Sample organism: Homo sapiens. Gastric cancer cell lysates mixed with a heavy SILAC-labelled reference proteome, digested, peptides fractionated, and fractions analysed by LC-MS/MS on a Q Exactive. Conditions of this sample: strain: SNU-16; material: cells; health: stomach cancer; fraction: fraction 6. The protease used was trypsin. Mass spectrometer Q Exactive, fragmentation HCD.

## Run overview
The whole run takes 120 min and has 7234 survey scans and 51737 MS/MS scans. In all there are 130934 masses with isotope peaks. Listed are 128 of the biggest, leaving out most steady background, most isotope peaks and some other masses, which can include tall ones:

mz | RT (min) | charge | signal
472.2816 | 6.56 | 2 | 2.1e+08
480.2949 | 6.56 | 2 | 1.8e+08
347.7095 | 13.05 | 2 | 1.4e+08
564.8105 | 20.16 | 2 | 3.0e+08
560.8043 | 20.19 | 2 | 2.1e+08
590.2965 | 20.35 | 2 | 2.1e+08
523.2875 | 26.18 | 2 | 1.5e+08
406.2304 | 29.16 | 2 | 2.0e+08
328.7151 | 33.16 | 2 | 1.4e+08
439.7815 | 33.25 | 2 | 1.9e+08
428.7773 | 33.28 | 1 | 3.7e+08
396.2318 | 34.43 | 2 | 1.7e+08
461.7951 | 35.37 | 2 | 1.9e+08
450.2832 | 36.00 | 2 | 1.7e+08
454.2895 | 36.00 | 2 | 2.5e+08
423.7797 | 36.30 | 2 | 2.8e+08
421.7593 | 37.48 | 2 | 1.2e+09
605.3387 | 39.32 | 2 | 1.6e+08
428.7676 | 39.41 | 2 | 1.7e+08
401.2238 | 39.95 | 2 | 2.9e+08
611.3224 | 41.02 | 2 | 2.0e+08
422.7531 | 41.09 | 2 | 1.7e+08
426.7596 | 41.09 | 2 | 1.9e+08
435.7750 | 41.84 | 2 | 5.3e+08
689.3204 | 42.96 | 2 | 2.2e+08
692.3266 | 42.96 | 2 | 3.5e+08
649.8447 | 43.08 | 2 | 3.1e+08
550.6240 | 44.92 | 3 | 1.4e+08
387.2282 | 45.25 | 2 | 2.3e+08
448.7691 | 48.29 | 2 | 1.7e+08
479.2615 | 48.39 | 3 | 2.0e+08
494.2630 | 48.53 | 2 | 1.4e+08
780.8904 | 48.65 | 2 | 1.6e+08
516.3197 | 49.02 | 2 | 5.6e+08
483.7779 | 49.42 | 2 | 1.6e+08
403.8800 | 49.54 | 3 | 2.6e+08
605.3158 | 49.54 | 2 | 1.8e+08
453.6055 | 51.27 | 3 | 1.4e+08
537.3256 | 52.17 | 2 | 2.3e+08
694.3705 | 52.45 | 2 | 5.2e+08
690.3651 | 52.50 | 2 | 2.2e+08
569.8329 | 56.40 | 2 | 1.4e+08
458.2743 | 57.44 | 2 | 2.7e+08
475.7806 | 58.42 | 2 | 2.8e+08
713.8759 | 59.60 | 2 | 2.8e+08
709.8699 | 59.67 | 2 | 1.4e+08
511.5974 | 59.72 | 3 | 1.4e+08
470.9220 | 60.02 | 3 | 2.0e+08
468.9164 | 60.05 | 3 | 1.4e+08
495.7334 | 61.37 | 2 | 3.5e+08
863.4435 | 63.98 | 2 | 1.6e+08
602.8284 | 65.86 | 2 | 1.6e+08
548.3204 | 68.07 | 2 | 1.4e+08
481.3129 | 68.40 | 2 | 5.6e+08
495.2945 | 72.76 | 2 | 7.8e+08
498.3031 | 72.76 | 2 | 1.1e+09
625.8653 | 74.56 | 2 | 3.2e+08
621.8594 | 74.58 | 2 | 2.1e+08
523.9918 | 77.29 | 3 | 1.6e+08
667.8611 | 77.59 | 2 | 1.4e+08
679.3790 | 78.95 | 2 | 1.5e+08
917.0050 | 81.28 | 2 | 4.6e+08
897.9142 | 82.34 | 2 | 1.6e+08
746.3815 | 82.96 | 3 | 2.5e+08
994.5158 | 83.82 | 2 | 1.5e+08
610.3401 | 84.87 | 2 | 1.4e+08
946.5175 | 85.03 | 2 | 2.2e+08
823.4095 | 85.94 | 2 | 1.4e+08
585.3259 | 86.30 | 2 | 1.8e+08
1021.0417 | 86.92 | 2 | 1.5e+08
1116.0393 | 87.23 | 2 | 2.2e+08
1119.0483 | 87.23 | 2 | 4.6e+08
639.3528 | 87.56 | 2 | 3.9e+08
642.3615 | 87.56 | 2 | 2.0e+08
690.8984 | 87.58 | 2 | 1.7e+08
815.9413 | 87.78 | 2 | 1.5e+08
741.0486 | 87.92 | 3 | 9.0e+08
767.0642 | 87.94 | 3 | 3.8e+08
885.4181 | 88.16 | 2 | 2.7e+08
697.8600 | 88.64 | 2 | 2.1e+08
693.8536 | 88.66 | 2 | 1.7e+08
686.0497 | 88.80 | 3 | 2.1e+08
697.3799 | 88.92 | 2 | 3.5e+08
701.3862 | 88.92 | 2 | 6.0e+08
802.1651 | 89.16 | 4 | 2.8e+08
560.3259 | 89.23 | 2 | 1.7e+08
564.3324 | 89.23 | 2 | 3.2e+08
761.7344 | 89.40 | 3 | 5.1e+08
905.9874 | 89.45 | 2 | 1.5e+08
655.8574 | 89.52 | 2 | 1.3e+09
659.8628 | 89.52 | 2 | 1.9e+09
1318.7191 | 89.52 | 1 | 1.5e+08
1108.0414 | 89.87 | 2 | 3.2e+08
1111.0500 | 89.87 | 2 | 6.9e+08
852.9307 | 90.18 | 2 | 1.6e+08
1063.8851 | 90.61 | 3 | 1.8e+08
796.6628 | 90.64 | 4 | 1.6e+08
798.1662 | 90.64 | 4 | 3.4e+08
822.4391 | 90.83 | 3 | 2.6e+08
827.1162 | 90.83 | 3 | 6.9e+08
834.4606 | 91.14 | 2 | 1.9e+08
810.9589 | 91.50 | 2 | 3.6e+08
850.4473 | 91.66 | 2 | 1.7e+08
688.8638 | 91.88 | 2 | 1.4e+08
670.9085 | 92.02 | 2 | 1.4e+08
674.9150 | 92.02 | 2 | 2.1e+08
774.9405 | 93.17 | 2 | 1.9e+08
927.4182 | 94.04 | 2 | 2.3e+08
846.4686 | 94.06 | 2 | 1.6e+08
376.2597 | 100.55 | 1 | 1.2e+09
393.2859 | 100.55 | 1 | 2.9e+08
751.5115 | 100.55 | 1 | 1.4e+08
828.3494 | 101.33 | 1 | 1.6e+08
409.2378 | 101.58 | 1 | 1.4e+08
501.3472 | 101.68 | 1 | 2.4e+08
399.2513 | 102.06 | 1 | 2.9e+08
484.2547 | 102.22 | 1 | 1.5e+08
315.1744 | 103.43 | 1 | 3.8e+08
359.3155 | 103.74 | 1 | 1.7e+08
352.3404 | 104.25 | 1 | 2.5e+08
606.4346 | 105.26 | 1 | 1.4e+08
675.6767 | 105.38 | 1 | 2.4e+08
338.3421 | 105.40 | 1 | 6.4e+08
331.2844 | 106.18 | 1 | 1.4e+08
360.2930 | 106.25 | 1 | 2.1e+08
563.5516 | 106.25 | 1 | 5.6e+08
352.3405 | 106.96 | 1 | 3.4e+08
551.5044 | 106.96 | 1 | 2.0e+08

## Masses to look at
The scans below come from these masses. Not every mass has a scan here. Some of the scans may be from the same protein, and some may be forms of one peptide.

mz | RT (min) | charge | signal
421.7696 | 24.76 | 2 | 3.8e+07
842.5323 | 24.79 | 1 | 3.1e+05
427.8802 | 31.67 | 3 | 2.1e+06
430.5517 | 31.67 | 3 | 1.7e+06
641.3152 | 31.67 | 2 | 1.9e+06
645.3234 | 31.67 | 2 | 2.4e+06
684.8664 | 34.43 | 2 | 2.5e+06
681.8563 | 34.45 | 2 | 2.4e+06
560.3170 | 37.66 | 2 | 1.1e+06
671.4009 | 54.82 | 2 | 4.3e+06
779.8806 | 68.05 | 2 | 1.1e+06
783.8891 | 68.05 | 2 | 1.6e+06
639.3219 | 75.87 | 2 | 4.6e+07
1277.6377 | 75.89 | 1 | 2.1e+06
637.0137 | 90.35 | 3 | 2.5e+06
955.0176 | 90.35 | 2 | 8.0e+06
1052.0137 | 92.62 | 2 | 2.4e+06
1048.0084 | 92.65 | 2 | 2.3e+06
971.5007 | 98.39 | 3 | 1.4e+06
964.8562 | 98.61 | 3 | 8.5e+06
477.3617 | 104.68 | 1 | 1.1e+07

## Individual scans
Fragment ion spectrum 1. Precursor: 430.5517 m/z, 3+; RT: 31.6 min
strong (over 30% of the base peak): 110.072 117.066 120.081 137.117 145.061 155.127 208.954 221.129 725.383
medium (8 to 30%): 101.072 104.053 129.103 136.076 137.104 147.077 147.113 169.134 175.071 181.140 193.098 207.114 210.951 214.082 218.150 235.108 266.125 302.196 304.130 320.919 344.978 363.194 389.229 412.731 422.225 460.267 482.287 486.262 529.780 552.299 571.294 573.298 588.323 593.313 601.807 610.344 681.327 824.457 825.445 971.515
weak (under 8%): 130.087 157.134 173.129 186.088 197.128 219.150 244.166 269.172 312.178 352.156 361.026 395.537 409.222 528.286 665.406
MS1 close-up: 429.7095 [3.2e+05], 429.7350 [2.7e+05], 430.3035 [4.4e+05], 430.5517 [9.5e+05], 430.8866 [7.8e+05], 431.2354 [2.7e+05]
Peptide: SGSSFVHQASFK[+8.0142] [secure, 99%]
Protein: E3 SUMO-protein ligase RanBP2 (RANBP2, P49792)
Matched peaks: 101.072 = Imm-Q, 110.072 = Imm-H, 117.066 = a2, 120.081 = Imm-F, 137.117 = y1-18, 145.061 = b2, 147.077 = int SS-28, 155.127 = y1, 175.071 = int SS, 207.114 = int SF-28, 214.082 = b3-18, 235.108 = int SF, 266.125 = int HQ, 302.196 = y2, 363.194 = y6^2, 389.229 = y3, 412.731 = y7^2, 460.267 = y4, 486.262 = y8^2, 529.780 = y9^2, 571.294 = y5-17, 573.298 = y10^2, 588.323 = y5, 601.807 = y11^2, 725.383 = y6, 824.457 = y7, 971.515 = y8

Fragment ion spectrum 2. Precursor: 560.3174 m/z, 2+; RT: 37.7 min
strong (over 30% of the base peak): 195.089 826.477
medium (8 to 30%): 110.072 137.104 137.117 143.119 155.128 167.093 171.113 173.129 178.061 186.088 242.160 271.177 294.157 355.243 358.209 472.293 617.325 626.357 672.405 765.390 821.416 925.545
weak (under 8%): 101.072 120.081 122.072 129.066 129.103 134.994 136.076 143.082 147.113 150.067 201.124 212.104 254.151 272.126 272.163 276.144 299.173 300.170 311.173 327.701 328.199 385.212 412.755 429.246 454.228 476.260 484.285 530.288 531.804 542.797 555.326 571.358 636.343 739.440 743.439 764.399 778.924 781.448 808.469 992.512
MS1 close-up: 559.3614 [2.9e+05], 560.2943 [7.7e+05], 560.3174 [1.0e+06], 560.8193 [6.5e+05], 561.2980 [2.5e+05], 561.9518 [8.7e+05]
Peptide: GHVSLAAELSK[+8.0142] [secure, 99%]
Protein: E3 SUMO-protein ligase RanBP2 (RANBP2, P49792)
Matched peaks: 110.072 = Imm-H, 137.117 = y1-18, 143.082 = int AA, 155.128 = y1, 167.093 = a2, 173.129 = int SL-28, 195.089 = b2, 201.124 = int SL, 242.160 = y2, 254.151 = int SLA-18, 272.126 = int AAE, 272.163 = int SLA, 276.144 = b3-18, 294.157 = b3, 355.243 = y3, 476.260 = b5-18, 484.285 = y4, 531.804 = y10^2, 555.326 = y5, 626.357 = y6, 636.343 = b7, 739.440 = y7, 765.390 = b8, 808.469 = y8-18, 826.477 = y8, 925.545 = y9

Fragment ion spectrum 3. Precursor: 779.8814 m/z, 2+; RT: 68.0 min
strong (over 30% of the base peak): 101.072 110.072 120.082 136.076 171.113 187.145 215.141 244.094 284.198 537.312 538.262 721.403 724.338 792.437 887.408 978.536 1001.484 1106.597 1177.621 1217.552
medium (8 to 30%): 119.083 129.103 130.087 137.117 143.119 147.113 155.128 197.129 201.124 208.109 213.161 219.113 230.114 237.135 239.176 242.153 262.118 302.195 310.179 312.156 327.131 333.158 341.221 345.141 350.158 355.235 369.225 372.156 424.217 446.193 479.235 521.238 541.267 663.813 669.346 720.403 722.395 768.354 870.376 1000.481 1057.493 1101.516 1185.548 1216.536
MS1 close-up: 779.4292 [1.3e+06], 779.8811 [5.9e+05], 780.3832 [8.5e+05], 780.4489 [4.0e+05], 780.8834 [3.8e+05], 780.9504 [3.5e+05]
Peptide: ITQDTLYWNNYK [secure, 99%]
Protein: U3 small nucleolar RNA-associated protein 15 homolog (UTP15, Q8TED0)
Matched peaks: 101.072 = Imm-Q, 129.103 = y1-18, 130.087 = y1-17, 136.076 = Imm-Y, 147.113 = y1, 187.145 = a2, 197.129 = b2-18, 215.141 = b2, 310.179 = y2, 327.131 = int TQD-18, 345.141 = int TQD, 424.217 = y3, 521.238 = y4-17, 538.262 = y4, 541.267 = b5-18, 663.813 = y10-18^2, 724.338 = y5, 870.376 = y6-17, 887.408 = y6, 1000.481 = y7, 1101.516 = y8

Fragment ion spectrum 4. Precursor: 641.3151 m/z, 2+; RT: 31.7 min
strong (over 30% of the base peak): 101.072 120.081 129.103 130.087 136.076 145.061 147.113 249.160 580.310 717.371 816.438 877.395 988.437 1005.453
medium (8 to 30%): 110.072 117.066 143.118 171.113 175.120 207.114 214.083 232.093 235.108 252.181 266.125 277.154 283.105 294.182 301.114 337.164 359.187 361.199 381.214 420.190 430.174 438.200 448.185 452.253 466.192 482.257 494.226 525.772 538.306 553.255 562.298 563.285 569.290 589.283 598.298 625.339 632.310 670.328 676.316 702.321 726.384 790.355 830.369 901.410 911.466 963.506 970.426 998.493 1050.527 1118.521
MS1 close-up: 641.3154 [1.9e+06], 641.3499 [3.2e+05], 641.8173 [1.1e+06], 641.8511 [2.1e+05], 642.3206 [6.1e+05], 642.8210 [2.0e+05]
Relative to scan 1, the neutral mass is about 8.02 Da lighter. Recurring here: that scan's b2. Moved by the same mass: scan 1's y1 to 147.113, y2 to 294.182, y3 to 381.214, y4 to 452.253, y5 to 580.310.
Peptide: SGSSFVHQASFK [secure, 99%]
Protein: E3 SUMO-protein ligase RanBP2 (RANBP2, P49792)
Matched peaks: 101.072 = Imm-Q, 110.072 = Imm-H, 117.066 = a2, 120.081 = Imm-F, 129.103 = y1-18, 130.087 = y1-17, 145.061 = b2, 147.113 = y1, 207.114 = int SF-28, 214.083 = b3-18, 232.093 = b3, 235.108 = int SF, 266.125 = int HQ, 277.154 = y2-17, 294.182 = y2, 301.114 = b4-18, 337.164 = int HQA, 359.187 = y6^2, 381.214 = y3, 438.200 = a5, 448.185 = b5-18, 452.253 = y4, 466.192 = b5, 482.257 = y8^2, 525.772 = y9^2, 562.298 = y5-18, 563.285 = y5-17, 569.290 = y10^2, 580.310 = y5, 589.283 = y11-17^2, 632.310 = precursor-18^2, 702.321 = b7, 717.371 = y6, 816.438 = y7, 901.410 = b9, 963.506 = y8, 1050.527 = y9
Another precursor seems to contribute: YLQSNSNNWR [z=2] - 175.120 = y1, 361.199 = y2, 676.316 = y5, 790.355 = y6, 877.395 = y7, 1005.453 = y8

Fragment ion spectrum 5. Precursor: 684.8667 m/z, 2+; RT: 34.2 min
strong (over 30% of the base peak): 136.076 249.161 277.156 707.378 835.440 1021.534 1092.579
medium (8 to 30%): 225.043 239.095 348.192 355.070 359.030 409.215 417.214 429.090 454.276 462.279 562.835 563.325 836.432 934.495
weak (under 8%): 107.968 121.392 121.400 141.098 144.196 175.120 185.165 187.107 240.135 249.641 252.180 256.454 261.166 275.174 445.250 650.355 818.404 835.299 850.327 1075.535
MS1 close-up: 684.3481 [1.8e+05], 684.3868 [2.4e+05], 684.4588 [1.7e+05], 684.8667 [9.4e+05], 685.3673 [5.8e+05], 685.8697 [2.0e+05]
Peptide: YIASVQGSTPSPR[+6.0201] [secure, 99%]
Protein: E3 SUMO-protein ligase RanBP2 (RANBP2, P49792)
Matched peaks: 136.076 = Imm-Y, 187.107 = int SV, 249.161 = a2, 261.166 = y2-17, 277.156 = b2, 348.192 = b3, 409.215 = y8-18^2, 417.214 = b4-18, 445.250 = y4-17, 462.279 = y4, 563.325 = y5, 650.355 = y6, 707.378 = y7, 818.404 = y8-17, 835.440 = y8, 934.495 = y9, 1021.534 = y10, 1075.535 = y11-17, 1092.579 = y11

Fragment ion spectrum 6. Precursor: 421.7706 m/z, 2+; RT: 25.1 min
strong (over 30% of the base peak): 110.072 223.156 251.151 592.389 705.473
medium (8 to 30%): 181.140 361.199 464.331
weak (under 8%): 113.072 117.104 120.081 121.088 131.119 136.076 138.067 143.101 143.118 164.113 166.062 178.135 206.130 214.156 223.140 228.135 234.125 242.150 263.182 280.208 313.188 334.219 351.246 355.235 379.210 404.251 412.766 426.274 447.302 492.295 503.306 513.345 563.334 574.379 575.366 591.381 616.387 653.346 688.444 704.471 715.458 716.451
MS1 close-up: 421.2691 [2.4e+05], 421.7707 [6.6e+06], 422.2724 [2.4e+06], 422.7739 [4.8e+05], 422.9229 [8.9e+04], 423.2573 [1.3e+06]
Peptide: HLQLAVR[+6.0201] [secure, 99%]
Protein: Histone H2A type 2-B (H2AC21, Q8IUE6)
Matched peaks: 110.072 = Imm-H, 164.113 = y1-17, 181.140 = y1, 214.156 = int LQ-28, 223.156 = a2, 242.150 = int LQ, 251.151 = b2, 263.182 = y2-17, 280.208 = y2, 313.188 = int QLA, 334.219 = y3-17, 351.246 = y3, 355.235 = int LQL, 361.199 = b3-18, 379.210 = b3, 412.766 = precursor-18^2, 426.274 = int LQLA, 447.302 = y4-17, 464.331 = y4, 492.295 = b4, 563.334 = b5, 575.366 = y5-17, 592.389 = y5, 688.444 = y6-17, 705.473 = y6

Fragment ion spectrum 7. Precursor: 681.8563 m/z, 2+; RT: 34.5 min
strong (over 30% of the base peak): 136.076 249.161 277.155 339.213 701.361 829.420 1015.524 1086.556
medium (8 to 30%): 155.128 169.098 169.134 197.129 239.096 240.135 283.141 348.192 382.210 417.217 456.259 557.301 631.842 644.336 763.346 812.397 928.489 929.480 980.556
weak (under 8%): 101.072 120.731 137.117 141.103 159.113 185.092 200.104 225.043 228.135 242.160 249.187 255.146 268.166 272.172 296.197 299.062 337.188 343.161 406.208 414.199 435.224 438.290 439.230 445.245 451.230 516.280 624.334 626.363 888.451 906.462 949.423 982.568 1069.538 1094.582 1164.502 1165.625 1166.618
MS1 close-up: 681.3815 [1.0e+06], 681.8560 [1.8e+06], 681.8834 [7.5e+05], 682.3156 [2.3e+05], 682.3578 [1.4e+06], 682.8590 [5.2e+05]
Relative to scan 5, this peptide measures about 6.02 Da lighter. Recurring here: that scan's b2 and b3. Moved by the same mass: scan 5's y4 to 456.259, y5 to 557.301, y6 to 644.336, y7 to 701.361, y8 to 829.420.
Peptide: YIASVQGSTPSPR [secure, 99%]
Protein: E3 SUMO-protein ligase RanBP2 (RANBP2, P49792)
Matched peaks: 101.072 = Imm-Q, 136.076 = Imm-Y, 185.092 = int PS, 228.135 = int VQ, 249.161 = a2, 255.146 = y2-17, 272.172 = y2, 277.155 = b2, 343.161 = int GSTP, 348.192 = b3, 406.208 = y8-18^2, 417.217 = b4-18, 435.224 = b4, 439.230 = y4-17, 456.259 = y4, 516.280 = b5-18, 557.301 = y5, 644.336 = y6, 701.361 = y7, 812.397 = y8-17, 829.420 = y8, 928.489 = y9, 1015.524 = y10, 1069.538 = y11-17, 1086.556 = y11

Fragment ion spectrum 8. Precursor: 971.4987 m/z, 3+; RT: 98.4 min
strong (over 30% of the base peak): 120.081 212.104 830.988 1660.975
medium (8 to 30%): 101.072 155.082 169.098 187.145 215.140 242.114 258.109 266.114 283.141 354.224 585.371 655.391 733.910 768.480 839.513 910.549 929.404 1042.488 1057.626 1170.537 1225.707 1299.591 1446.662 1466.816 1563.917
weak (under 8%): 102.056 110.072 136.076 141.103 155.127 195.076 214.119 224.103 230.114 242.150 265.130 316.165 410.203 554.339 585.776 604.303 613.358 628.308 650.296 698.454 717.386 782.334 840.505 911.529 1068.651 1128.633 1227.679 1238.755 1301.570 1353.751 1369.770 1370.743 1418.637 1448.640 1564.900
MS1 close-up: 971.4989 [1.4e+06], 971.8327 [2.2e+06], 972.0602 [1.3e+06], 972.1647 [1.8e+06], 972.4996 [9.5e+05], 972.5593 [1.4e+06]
Peptide: TLEEGHDFIQEFPGSPAFAALTSIAQK[+8.0142] [probable, 90%]
Protein: Cytosolic Fe-S cluster assembly factor NUBP2 (NUBP2, Q9Y5Y2)
Matched peaks: 101.072 = Imm-Q, 102.056 = Imm-E, 110.072 = Imm-H, 120.081 = Imm-F, 141.103 = int PA-28, 155.082 = int PG, 155.127 = y1, 169.098 = int PA, 187.145 = a2, 215.140 = b2, 224.103 = int PGS-18, 230.114 = int QE-28, 242.114 = int PGS, 242.150 = int IQ, 258.109 = int QE, 316.165 = int PAF, 354.224 = y3, 410.203 = int PGSPA, 554.339 = y5, 585.776 = b10^2, 613.358 = y12^2, 650.296 = b11^2, 655.391 = y6, 733.910 = y15^2, 768.480 = y7, 782.334 = b7, 839.513 = y8, 910.549 = y9, 929.404 = b8, 1042.488 = b9, 1057.626 = y10, 1170.537 = b10, 1225.707 = y12, 1299.591 = b11, 1369.770 = y14, 1446.662 = b12, 1466.816 = y15

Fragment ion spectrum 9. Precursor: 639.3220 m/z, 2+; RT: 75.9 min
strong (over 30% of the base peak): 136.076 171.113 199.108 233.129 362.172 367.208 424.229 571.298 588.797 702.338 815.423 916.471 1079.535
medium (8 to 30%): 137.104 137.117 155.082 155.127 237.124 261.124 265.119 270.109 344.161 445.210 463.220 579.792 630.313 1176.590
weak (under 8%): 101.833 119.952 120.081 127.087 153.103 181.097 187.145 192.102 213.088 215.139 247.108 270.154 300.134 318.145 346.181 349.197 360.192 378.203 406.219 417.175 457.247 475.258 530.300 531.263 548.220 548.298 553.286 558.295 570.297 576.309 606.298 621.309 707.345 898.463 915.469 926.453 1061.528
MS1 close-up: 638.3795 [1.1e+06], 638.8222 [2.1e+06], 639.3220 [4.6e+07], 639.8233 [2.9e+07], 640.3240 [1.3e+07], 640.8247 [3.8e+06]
Peptide: TPYTIMFGPDK[+8.0142] [secure, 99%]
Protein: Calnexin (CANX, P27824)
Matched peaks: 120.081 = Imm-F, 127.087 = int GP-28, 136.076 = Imm-Y, 137.117 = y1-18, 155.082 = int GP, 155.127 = y1, 171.113 = a2, 181.097 = b2-18, 187.145 = int TI-28, 199.108 = b2, 213.088 = int PD, 215.139 = int TI, 233.129 = int PY-28, 237.124 = int YT-28, 247.108 = int YT-18, 261.124 = int PY, 265.119 = int YT, 270.109 = int GPD, 270.154 = y2, 344.161 = b3-18, 346.181 = int TIM, 349.197 = y3-18, 360.192 = int YTI-18, 362.172 = b3, 367.208 = y3, 378.203 = int YTI, 406.219 = y4-18, 417.175 = int FGPD, 424.229 = y4, 445.210 = b4-18, 463.220 = b4, 475.258 = int PYTI, 531.263 = y9-18^2, 553.286 = y5-18, 558.295 = b5-18, 571.298 = y5, 576.309 = b5, 579.792 = y10-18^2, 588.797 = y10^2, 606.298 = int PYTIM, 630.313 = precursor-18^2, 702.338 = y6, 707.345 = b6, 815.423 = y7, 898.463 = y8-18, 916.471 = y8, 1061.528 = y9-18, 1079.535 = y9, 1176.590 = y10

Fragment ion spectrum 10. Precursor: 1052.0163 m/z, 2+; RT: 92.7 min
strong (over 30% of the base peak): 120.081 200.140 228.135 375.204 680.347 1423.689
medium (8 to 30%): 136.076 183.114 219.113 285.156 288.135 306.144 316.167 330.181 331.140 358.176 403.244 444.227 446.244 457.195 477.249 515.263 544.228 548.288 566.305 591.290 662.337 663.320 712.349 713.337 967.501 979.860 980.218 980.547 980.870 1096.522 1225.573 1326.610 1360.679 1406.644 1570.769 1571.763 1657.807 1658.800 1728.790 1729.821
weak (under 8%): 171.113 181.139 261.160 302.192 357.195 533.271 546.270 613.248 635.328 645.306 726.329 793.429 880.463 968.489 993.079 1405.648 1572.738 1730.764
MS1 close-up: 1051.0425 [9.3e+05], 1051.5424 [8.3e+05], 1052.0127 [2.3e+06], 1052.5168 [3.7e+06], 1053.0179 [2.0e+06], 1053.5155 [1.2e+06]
Peptide: NLFASFPTEESSINYTFK[+8.0142] [secure, 99%]
Protein: E3 SUMO-protein ligase RanBP2 (RANBP2, P49792)
Matched peaks: 120.081 = Imm-F, 136.076 = Imm-Y, 200.140 = a2, 219.113 = int FA, 228.135 = b2, 261.160 = int LF, 288.135 = int FAS-18, 302.192 = y2, 306.144 = int FAS, 357.195 = b3-18, 358.176 = b3-17, 375.204 = b3, 403.244 = y3, 446.244 = b4, 457.195 = int PTEE, 515.263 = b5-18, 533.271 = b5, 544.228 = int PTEES, 548.288 = y4-18, 566.305 = y4, 662.337 = b6-18, 663.320 = b6-17, 680.347 = b6, 712.349 = y12^2, 793.429 = y6, 880.463 = y7, 967.501 = y8, 1096.522 = y9, 1225.573 = y10, 1326.610 = y11, 1405.648 = b13-18, 1406.644 = b13-17, 1423.689 = b13, 1570.769 = y13, 1571.763 = y13 isotope, 1657.807 = y14, 1658.800 = y14 isotope, 1728.790 = y15

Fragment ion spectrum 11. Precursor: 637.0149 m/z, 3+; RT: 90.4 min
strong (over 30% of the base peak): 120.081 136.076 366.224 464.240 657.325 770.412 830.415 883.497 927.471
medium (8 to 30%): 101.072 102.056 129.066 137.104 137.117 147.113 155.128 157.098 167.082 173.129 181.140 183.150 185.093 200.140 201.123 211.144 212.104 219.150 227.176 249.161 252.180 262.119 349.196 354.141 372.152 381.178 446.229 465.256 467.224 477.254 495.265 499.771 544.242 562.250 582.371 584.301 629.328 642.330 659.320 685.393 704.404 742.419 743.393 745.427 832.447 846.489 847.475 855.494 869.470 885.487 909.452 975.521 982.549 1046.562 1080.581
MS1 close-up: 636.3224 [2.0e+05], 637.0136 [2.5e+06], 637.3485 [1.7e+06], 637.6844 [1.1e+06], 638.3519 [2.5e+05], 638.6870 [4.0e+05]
Peptide: LPPGEYILVPSTFEPNK[+8.0142] [secure, 99%]
Protein: Calpain-2 catalytic subunit (CAPN2, P17655)
Matched peaks: 102.056 = Imm-E, 120.081 = Imm-F, 136.076 = Imm-Y, 137.117 = y1-18, 155.128 = y1, 157.098 = int PS-28, 167.082 = int PS-18, 183.150 = a2, 185.093 = int PS, 211.144 = b2, 212.104 = int PN, 227.176 = int IL, 349.196 = y3-17, 366.224 = y3, 381.178 = int PPGE, 464.240 = y8^2, 477.254 = y4-18, 495.265 = y4, 544.242 = int PPGEY, 562.250 = int PSTFE, 629.328 = a6, 642.330 = y5, 657.325 = b6, 742.419 = a7, 743.393 = y6, 770.412 = b7, 830.415 = y7, 883.497 = b8, 909.452 = y8-18, 927.471 = y8

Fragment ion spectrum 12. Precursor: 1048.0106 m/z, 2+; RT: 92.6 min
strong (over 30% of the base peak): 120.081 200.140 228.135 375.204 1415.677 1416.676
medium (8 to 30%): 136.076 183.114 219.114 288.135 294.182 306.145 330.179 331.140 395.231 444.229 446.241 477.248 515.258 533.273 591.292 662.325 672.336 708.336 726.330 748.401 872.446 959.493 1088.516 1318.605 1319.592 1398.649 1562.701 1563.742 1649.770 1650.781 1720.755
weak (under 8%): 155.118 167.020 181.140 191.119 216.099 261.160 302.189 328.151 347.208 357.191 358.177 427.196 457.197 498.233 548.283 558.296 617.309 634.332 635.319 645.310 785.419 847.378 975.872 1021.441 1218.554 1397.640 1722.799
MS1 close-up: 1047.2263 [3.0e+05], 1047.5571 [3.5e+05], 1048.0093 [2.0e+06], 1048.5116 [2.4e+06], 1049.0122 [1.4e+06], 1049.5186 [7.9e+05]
Against scan 10, this peptide measures about 8.01 Da lighter. Shared peaks include that scan's b2, b3, b4 and b5. Moved by the same mass: scan 10's y2 to 294.182, y3 to 395.231, y4 to 558.296, y6 to 785.419, y7 to 872.446.
Peptide: NLFASFPTEESSINYTFK [secure, 99%]
Protein: E3 SUMO-protein ligase RanBP2 (RANBP2, P49792)
Matched peaks: 120.081 = Imm-F, 136.076 = Imm-Y, 191.119 = int FA-28, 200.140 = a2, 219.114 = int FA, 228.135 = b2, 261.160 = int LF, 288.135 = int FAS-18, 294.182 = y2, 306.145 = int FAS, 328.151 = int PTE, 347.208 = a3, 357.191 = b3-18, 358.177 = b3-17, 375.204 = b3, 395.231 = y3, 446.241 = b4, 457.197 = int PTEE, 515.258 = b5-18, 533.273 = b5, 558.296 = y4, 662.325 = b6-18, 672.336 = y5, 708.336 = y12^2, 785.419 = y6, 872.446 = y7, 959.493 = y8, 1088.516 = y9, 1318.605 = y11, 1397.640 = y12-18, 1398.649 = y12-17, 1415.677 = y12, 1416.676 = y12 isotope, 1649.770 = y14, 1650.781 = y14 isotope

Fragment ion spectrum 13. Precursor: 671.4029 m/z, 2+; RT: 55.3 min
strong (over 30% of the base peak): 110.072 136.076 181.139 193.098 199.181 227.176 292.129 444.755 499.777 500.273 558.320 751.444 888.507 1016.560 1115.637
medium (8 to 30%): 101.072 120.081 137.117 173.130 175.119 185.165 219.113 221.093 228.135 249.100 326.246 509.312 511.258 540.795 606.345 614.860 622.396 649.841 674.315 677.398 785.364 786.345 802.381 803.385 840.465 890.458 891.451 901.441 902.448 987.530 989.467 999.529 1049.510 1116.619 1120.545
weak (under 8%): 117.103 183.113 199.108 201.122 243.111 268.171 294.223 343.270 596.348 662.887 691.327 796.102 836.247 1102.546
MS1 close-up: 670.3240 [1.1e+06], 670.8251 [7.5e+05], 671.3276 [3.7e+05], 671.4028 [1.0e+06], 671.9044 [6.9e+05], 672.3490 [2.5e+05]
Peptide: LLVQHEINTLR[+6.0201] [secure, 99%]
Protein: E3 SUMO-protein ligase RanBP2 (RANBP2, P49792) (or a close relative)
Matched peaks: 101.072 = Imm-Q, 110.072 = Imm-H, 181.139 = y1, 199.181 = a2, 227.176 = b2, 228.135 = int VQ, 294.223 = y2, 326.246 = b3, 444.755 = y7^2, 499.777 = y8-18^2, 500.273 = y8-17^2, 509.312 = y4, 558.320 = y9^2, 606.345 = y10-17^2, 614.860 = y10^2, 622.396 = y5, 662.887 = precursor-17^2, 751.444 = y6, 888.507 = y7, 999.529 = y8-17, 1016.560 = y8, 1115.637 = y9

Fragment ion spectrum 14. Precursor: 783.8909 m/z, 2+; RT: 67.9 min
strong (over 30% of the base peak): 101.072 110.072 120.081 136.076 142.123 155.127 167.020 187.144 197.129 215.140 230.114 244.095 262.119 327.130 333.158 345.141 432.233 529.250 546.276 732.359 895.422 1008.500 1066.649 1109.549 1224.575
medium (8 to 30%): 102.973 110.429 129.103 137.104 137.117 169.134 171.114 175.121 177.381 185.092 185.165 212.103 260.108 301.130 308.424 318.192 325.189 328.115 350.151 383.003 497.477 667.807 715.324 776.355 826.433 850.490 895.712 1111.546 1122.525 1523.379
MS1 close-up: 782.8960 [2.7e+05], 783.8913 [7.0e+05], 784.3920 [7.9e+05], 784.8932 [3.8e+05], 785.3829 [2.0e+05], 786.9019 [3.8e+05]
Against scan 3, this peptide measures about 8.02 Da heavier. The peaks in common include that scan's b2. Moved by the same mass: that scan's y1 to 155.127, y2 to 318.192, y3 to 432.233, y4 to 546.276, y5 to 732.359.
Peptide: ITQDTLYWNNYK[+8.0142] [secure, 99%]
Protein: U3 small nucleolar RNA-associated protein 15 homolog (UTP15, Q8TED0)
Matched peaks: 101.072 = Imm-Q, 136.076 = Imm-Y, 137.117 = y1-18, 155.127 = y1, 187.144 = a2, 197.129 = b2-18, 212.103 = int TQ-18, 215.140 = b2, 230.114 = int TQ, 244.095 = int QD, 301.130 = int WN, 318.192 = y2, 325.189 = b3-18, 327.130 = int TQD-18, 345.141 = int TQD, 350.151 = int YW, 432.233 = y3, 529.250 = y4-17, 546.276 = y4, 715.324 = y5-17, 732.359 = y5, 895.422 = y6, 1008.500 = y7, 1109.549 = y8, 1224.575 = y9

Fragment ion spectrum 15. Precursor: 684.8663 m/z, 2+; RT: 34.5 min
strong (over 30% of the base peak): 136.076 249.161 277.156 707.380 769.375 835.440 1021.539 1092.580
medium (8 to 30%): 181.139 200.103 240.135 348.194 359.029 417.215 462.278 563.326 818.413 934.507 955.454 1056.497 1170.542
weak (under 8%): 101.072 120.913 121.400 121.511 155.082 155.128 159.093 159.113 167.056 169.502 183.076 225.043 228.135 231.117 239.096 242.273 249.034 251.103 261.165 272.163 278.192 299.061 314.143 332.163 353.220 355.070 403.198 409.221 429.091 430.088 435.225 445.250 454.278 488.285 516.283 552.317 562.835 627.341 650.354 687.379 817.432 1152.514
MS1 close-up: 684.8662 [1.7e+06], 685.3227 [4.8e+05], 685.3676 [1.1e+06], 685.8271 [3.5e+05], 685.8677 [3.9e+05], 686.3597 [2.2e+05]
The same precursor as scan 5 and at about the same time. The peaks in common include scan 5's y4, y5, y6, y7, y8, y9, y10 and y11.
Peptide: YIASVQGSTPSPR[+6.0201] [secure, 99%]
Protein: E3 SUMO-protein ligase RanBP2 (RANBP2, P49792)
Matched peaks: 101.072 = Imm-Q, 136.076 = Imm-Y, 181.139 = y1, 228.135 = int VQ, 249.161 = a2, 261.165 = y2-17, 272.163 = int IAS, 277.156 = b2, 278.192 = y2, 348.194 = b3, 409.221 = y8-18^2, 417.215 = b4-18, 435.225 = b4, 445.250 = y4-17, 462.278 = y4, 516.283 = b5-18, 563.326 = y5, 650.354 = y6, 707.380 = y7, 817.432 = y8-18, 818.413 = y8-17, 835.440 = y8, 934.507 = y9, 1021.539 = y10, 1092.580 = y11

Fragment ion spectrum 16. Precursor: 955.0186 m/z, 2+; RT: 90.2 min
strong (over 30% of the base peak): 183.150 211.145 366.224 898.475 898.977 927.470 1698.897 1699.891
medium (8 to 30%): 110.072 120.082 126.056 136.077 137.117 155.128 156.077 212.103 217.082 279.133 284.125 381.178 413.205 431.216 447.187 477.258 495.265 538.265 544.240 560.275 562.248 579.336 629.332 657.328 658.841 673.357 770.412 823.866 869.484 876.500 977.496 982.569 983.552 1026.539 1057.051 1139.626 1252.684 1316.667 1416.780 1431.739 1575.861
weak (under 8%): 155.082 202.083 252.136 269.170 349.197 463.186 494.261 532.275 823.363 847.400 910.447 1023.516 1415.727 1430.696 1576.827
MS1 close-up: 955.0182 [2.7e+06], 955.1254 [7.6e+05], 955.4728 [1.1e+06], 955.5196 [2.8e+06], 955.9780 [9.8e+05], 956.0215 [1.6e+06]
The same neutral mass as scan 11, in a different charge state and at about the same time. Recurring here: that scan's b2, b6, b7, y1, y3, y4 and y8.
Peptide: LPPGEYILVPSTFEPNK[+8.0142] [secure, 99%]
Protein: Calpain-2 catalytic subunit (CAPN2, P17655)
Matched peaks: 120.082 = Imm-F, 136.077 = Imm-Y, 137.117 = y1-18, 155.082 = int PG, 155.128 = y1, 183.150 = a2, 211.145 = b2, 212.103 = int PN, 252.136 = int PPG, 269.170 = y2, 284.125 = int PGE, 349.197 = y3-17, 366.224 = y3, 381.178 = int PPGE, 447.187 = int PGEY, 477.258 = y4-18, 494.261 = b5, 495.265 = y4, 544.240 = int PPGEY, 560.275 = int PGEYI, 629.332 = a6, 657.328 = b6, 673.357 = int PGEYIL, 770.412 = b7, 898.475 = y16^2, 898.977 = y16^2 isotope, 910.447 = y8-17, 927.470 = y8, 982.569 = b9, 1026.539 = y9, 1139.626 = y10, 1698.897 = y15, 1699.891 = y15 isotope

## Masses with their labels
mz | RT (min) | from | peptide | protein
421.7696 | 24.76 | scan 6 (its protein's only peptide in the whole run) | HLQLAVR[+6.0201] | H2AC21 (rests on one peptide)
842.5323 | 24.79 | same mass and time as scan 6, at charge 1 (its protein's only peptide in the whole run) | HLQLAVR[+6.0201] | H2AC21 (rests on one peptide)
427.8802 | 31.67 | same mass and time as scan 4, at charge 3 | SGSSFVHQASFK | RANBP2
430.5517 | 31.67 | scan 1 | SGSSFVHQASFK[+8.0142] | RANBP2
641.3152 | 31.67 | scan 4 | SGSSFVHQASFK | RANBP2
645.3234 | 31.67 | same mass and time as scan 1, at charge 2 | SGSSFVHQASFK[+8.0142] | RANBP2
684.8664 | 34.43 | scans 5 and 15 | YIASVQGSTPSPR[+6.0201] | RANBP2
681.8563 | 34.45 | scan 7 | YIASVQGSTPSPR | RANBP2
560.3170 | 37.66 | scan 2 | GHVSLAAELSK[+8.0142] | RANBP2
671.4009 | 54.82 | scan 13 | LLVQHEINTLR[+6.0201] | RANBP2 (or a close relative)
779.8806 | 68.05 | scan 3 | ITQDTLYWNNYK | UTP15
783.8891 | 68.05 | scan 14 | ITQDTLYWNNYK[+8.0142] | UTP15
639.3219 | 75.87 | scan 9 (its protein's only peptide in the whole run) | TPYTIMFGPDK[+8.0142] | CANX (rests on one peptide)
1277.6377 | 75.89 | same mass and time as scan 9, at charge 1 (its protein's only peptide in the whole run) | TPYTIMFGPDK[+8.0142] | CANX (rests on one peptide)
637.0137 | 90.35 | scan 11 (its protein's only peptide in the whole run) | LPPGEYILVPSTFEPNK[+8.0142] | CAPN2 (rests on one peptide)
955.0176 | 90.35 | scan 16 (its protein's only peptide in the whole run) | LPPGEYILVPSTFEPNK[+8.0142] | CAPN2 (rests on one peptide)
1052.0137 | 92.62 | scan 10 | NLFASFPTEESSINYTFK[+8.0142] | RANBP2
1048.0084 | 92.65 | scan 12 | NLFASFPTEESSINYTFK | RANBP2
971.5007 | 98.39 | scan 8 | TLEEGHDFIQEFPGSPAFAALTSIAQK[+8.0142] | NUBP2
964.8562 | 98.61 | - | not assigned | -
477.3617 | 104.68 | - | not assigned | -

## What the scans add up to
- Scans 1, 2, 4, 5, 7, 10, 12, 13 and 15: 5 peptides of E3 SUMO-protein ligase RanBP2 (RANBP2, P49792). These scans cover residues 11-23, 553-563, 1447-1458, 2595-2612 and 3050-3060 of its 3224 residues. 1 of the peptides could also come from a close relative.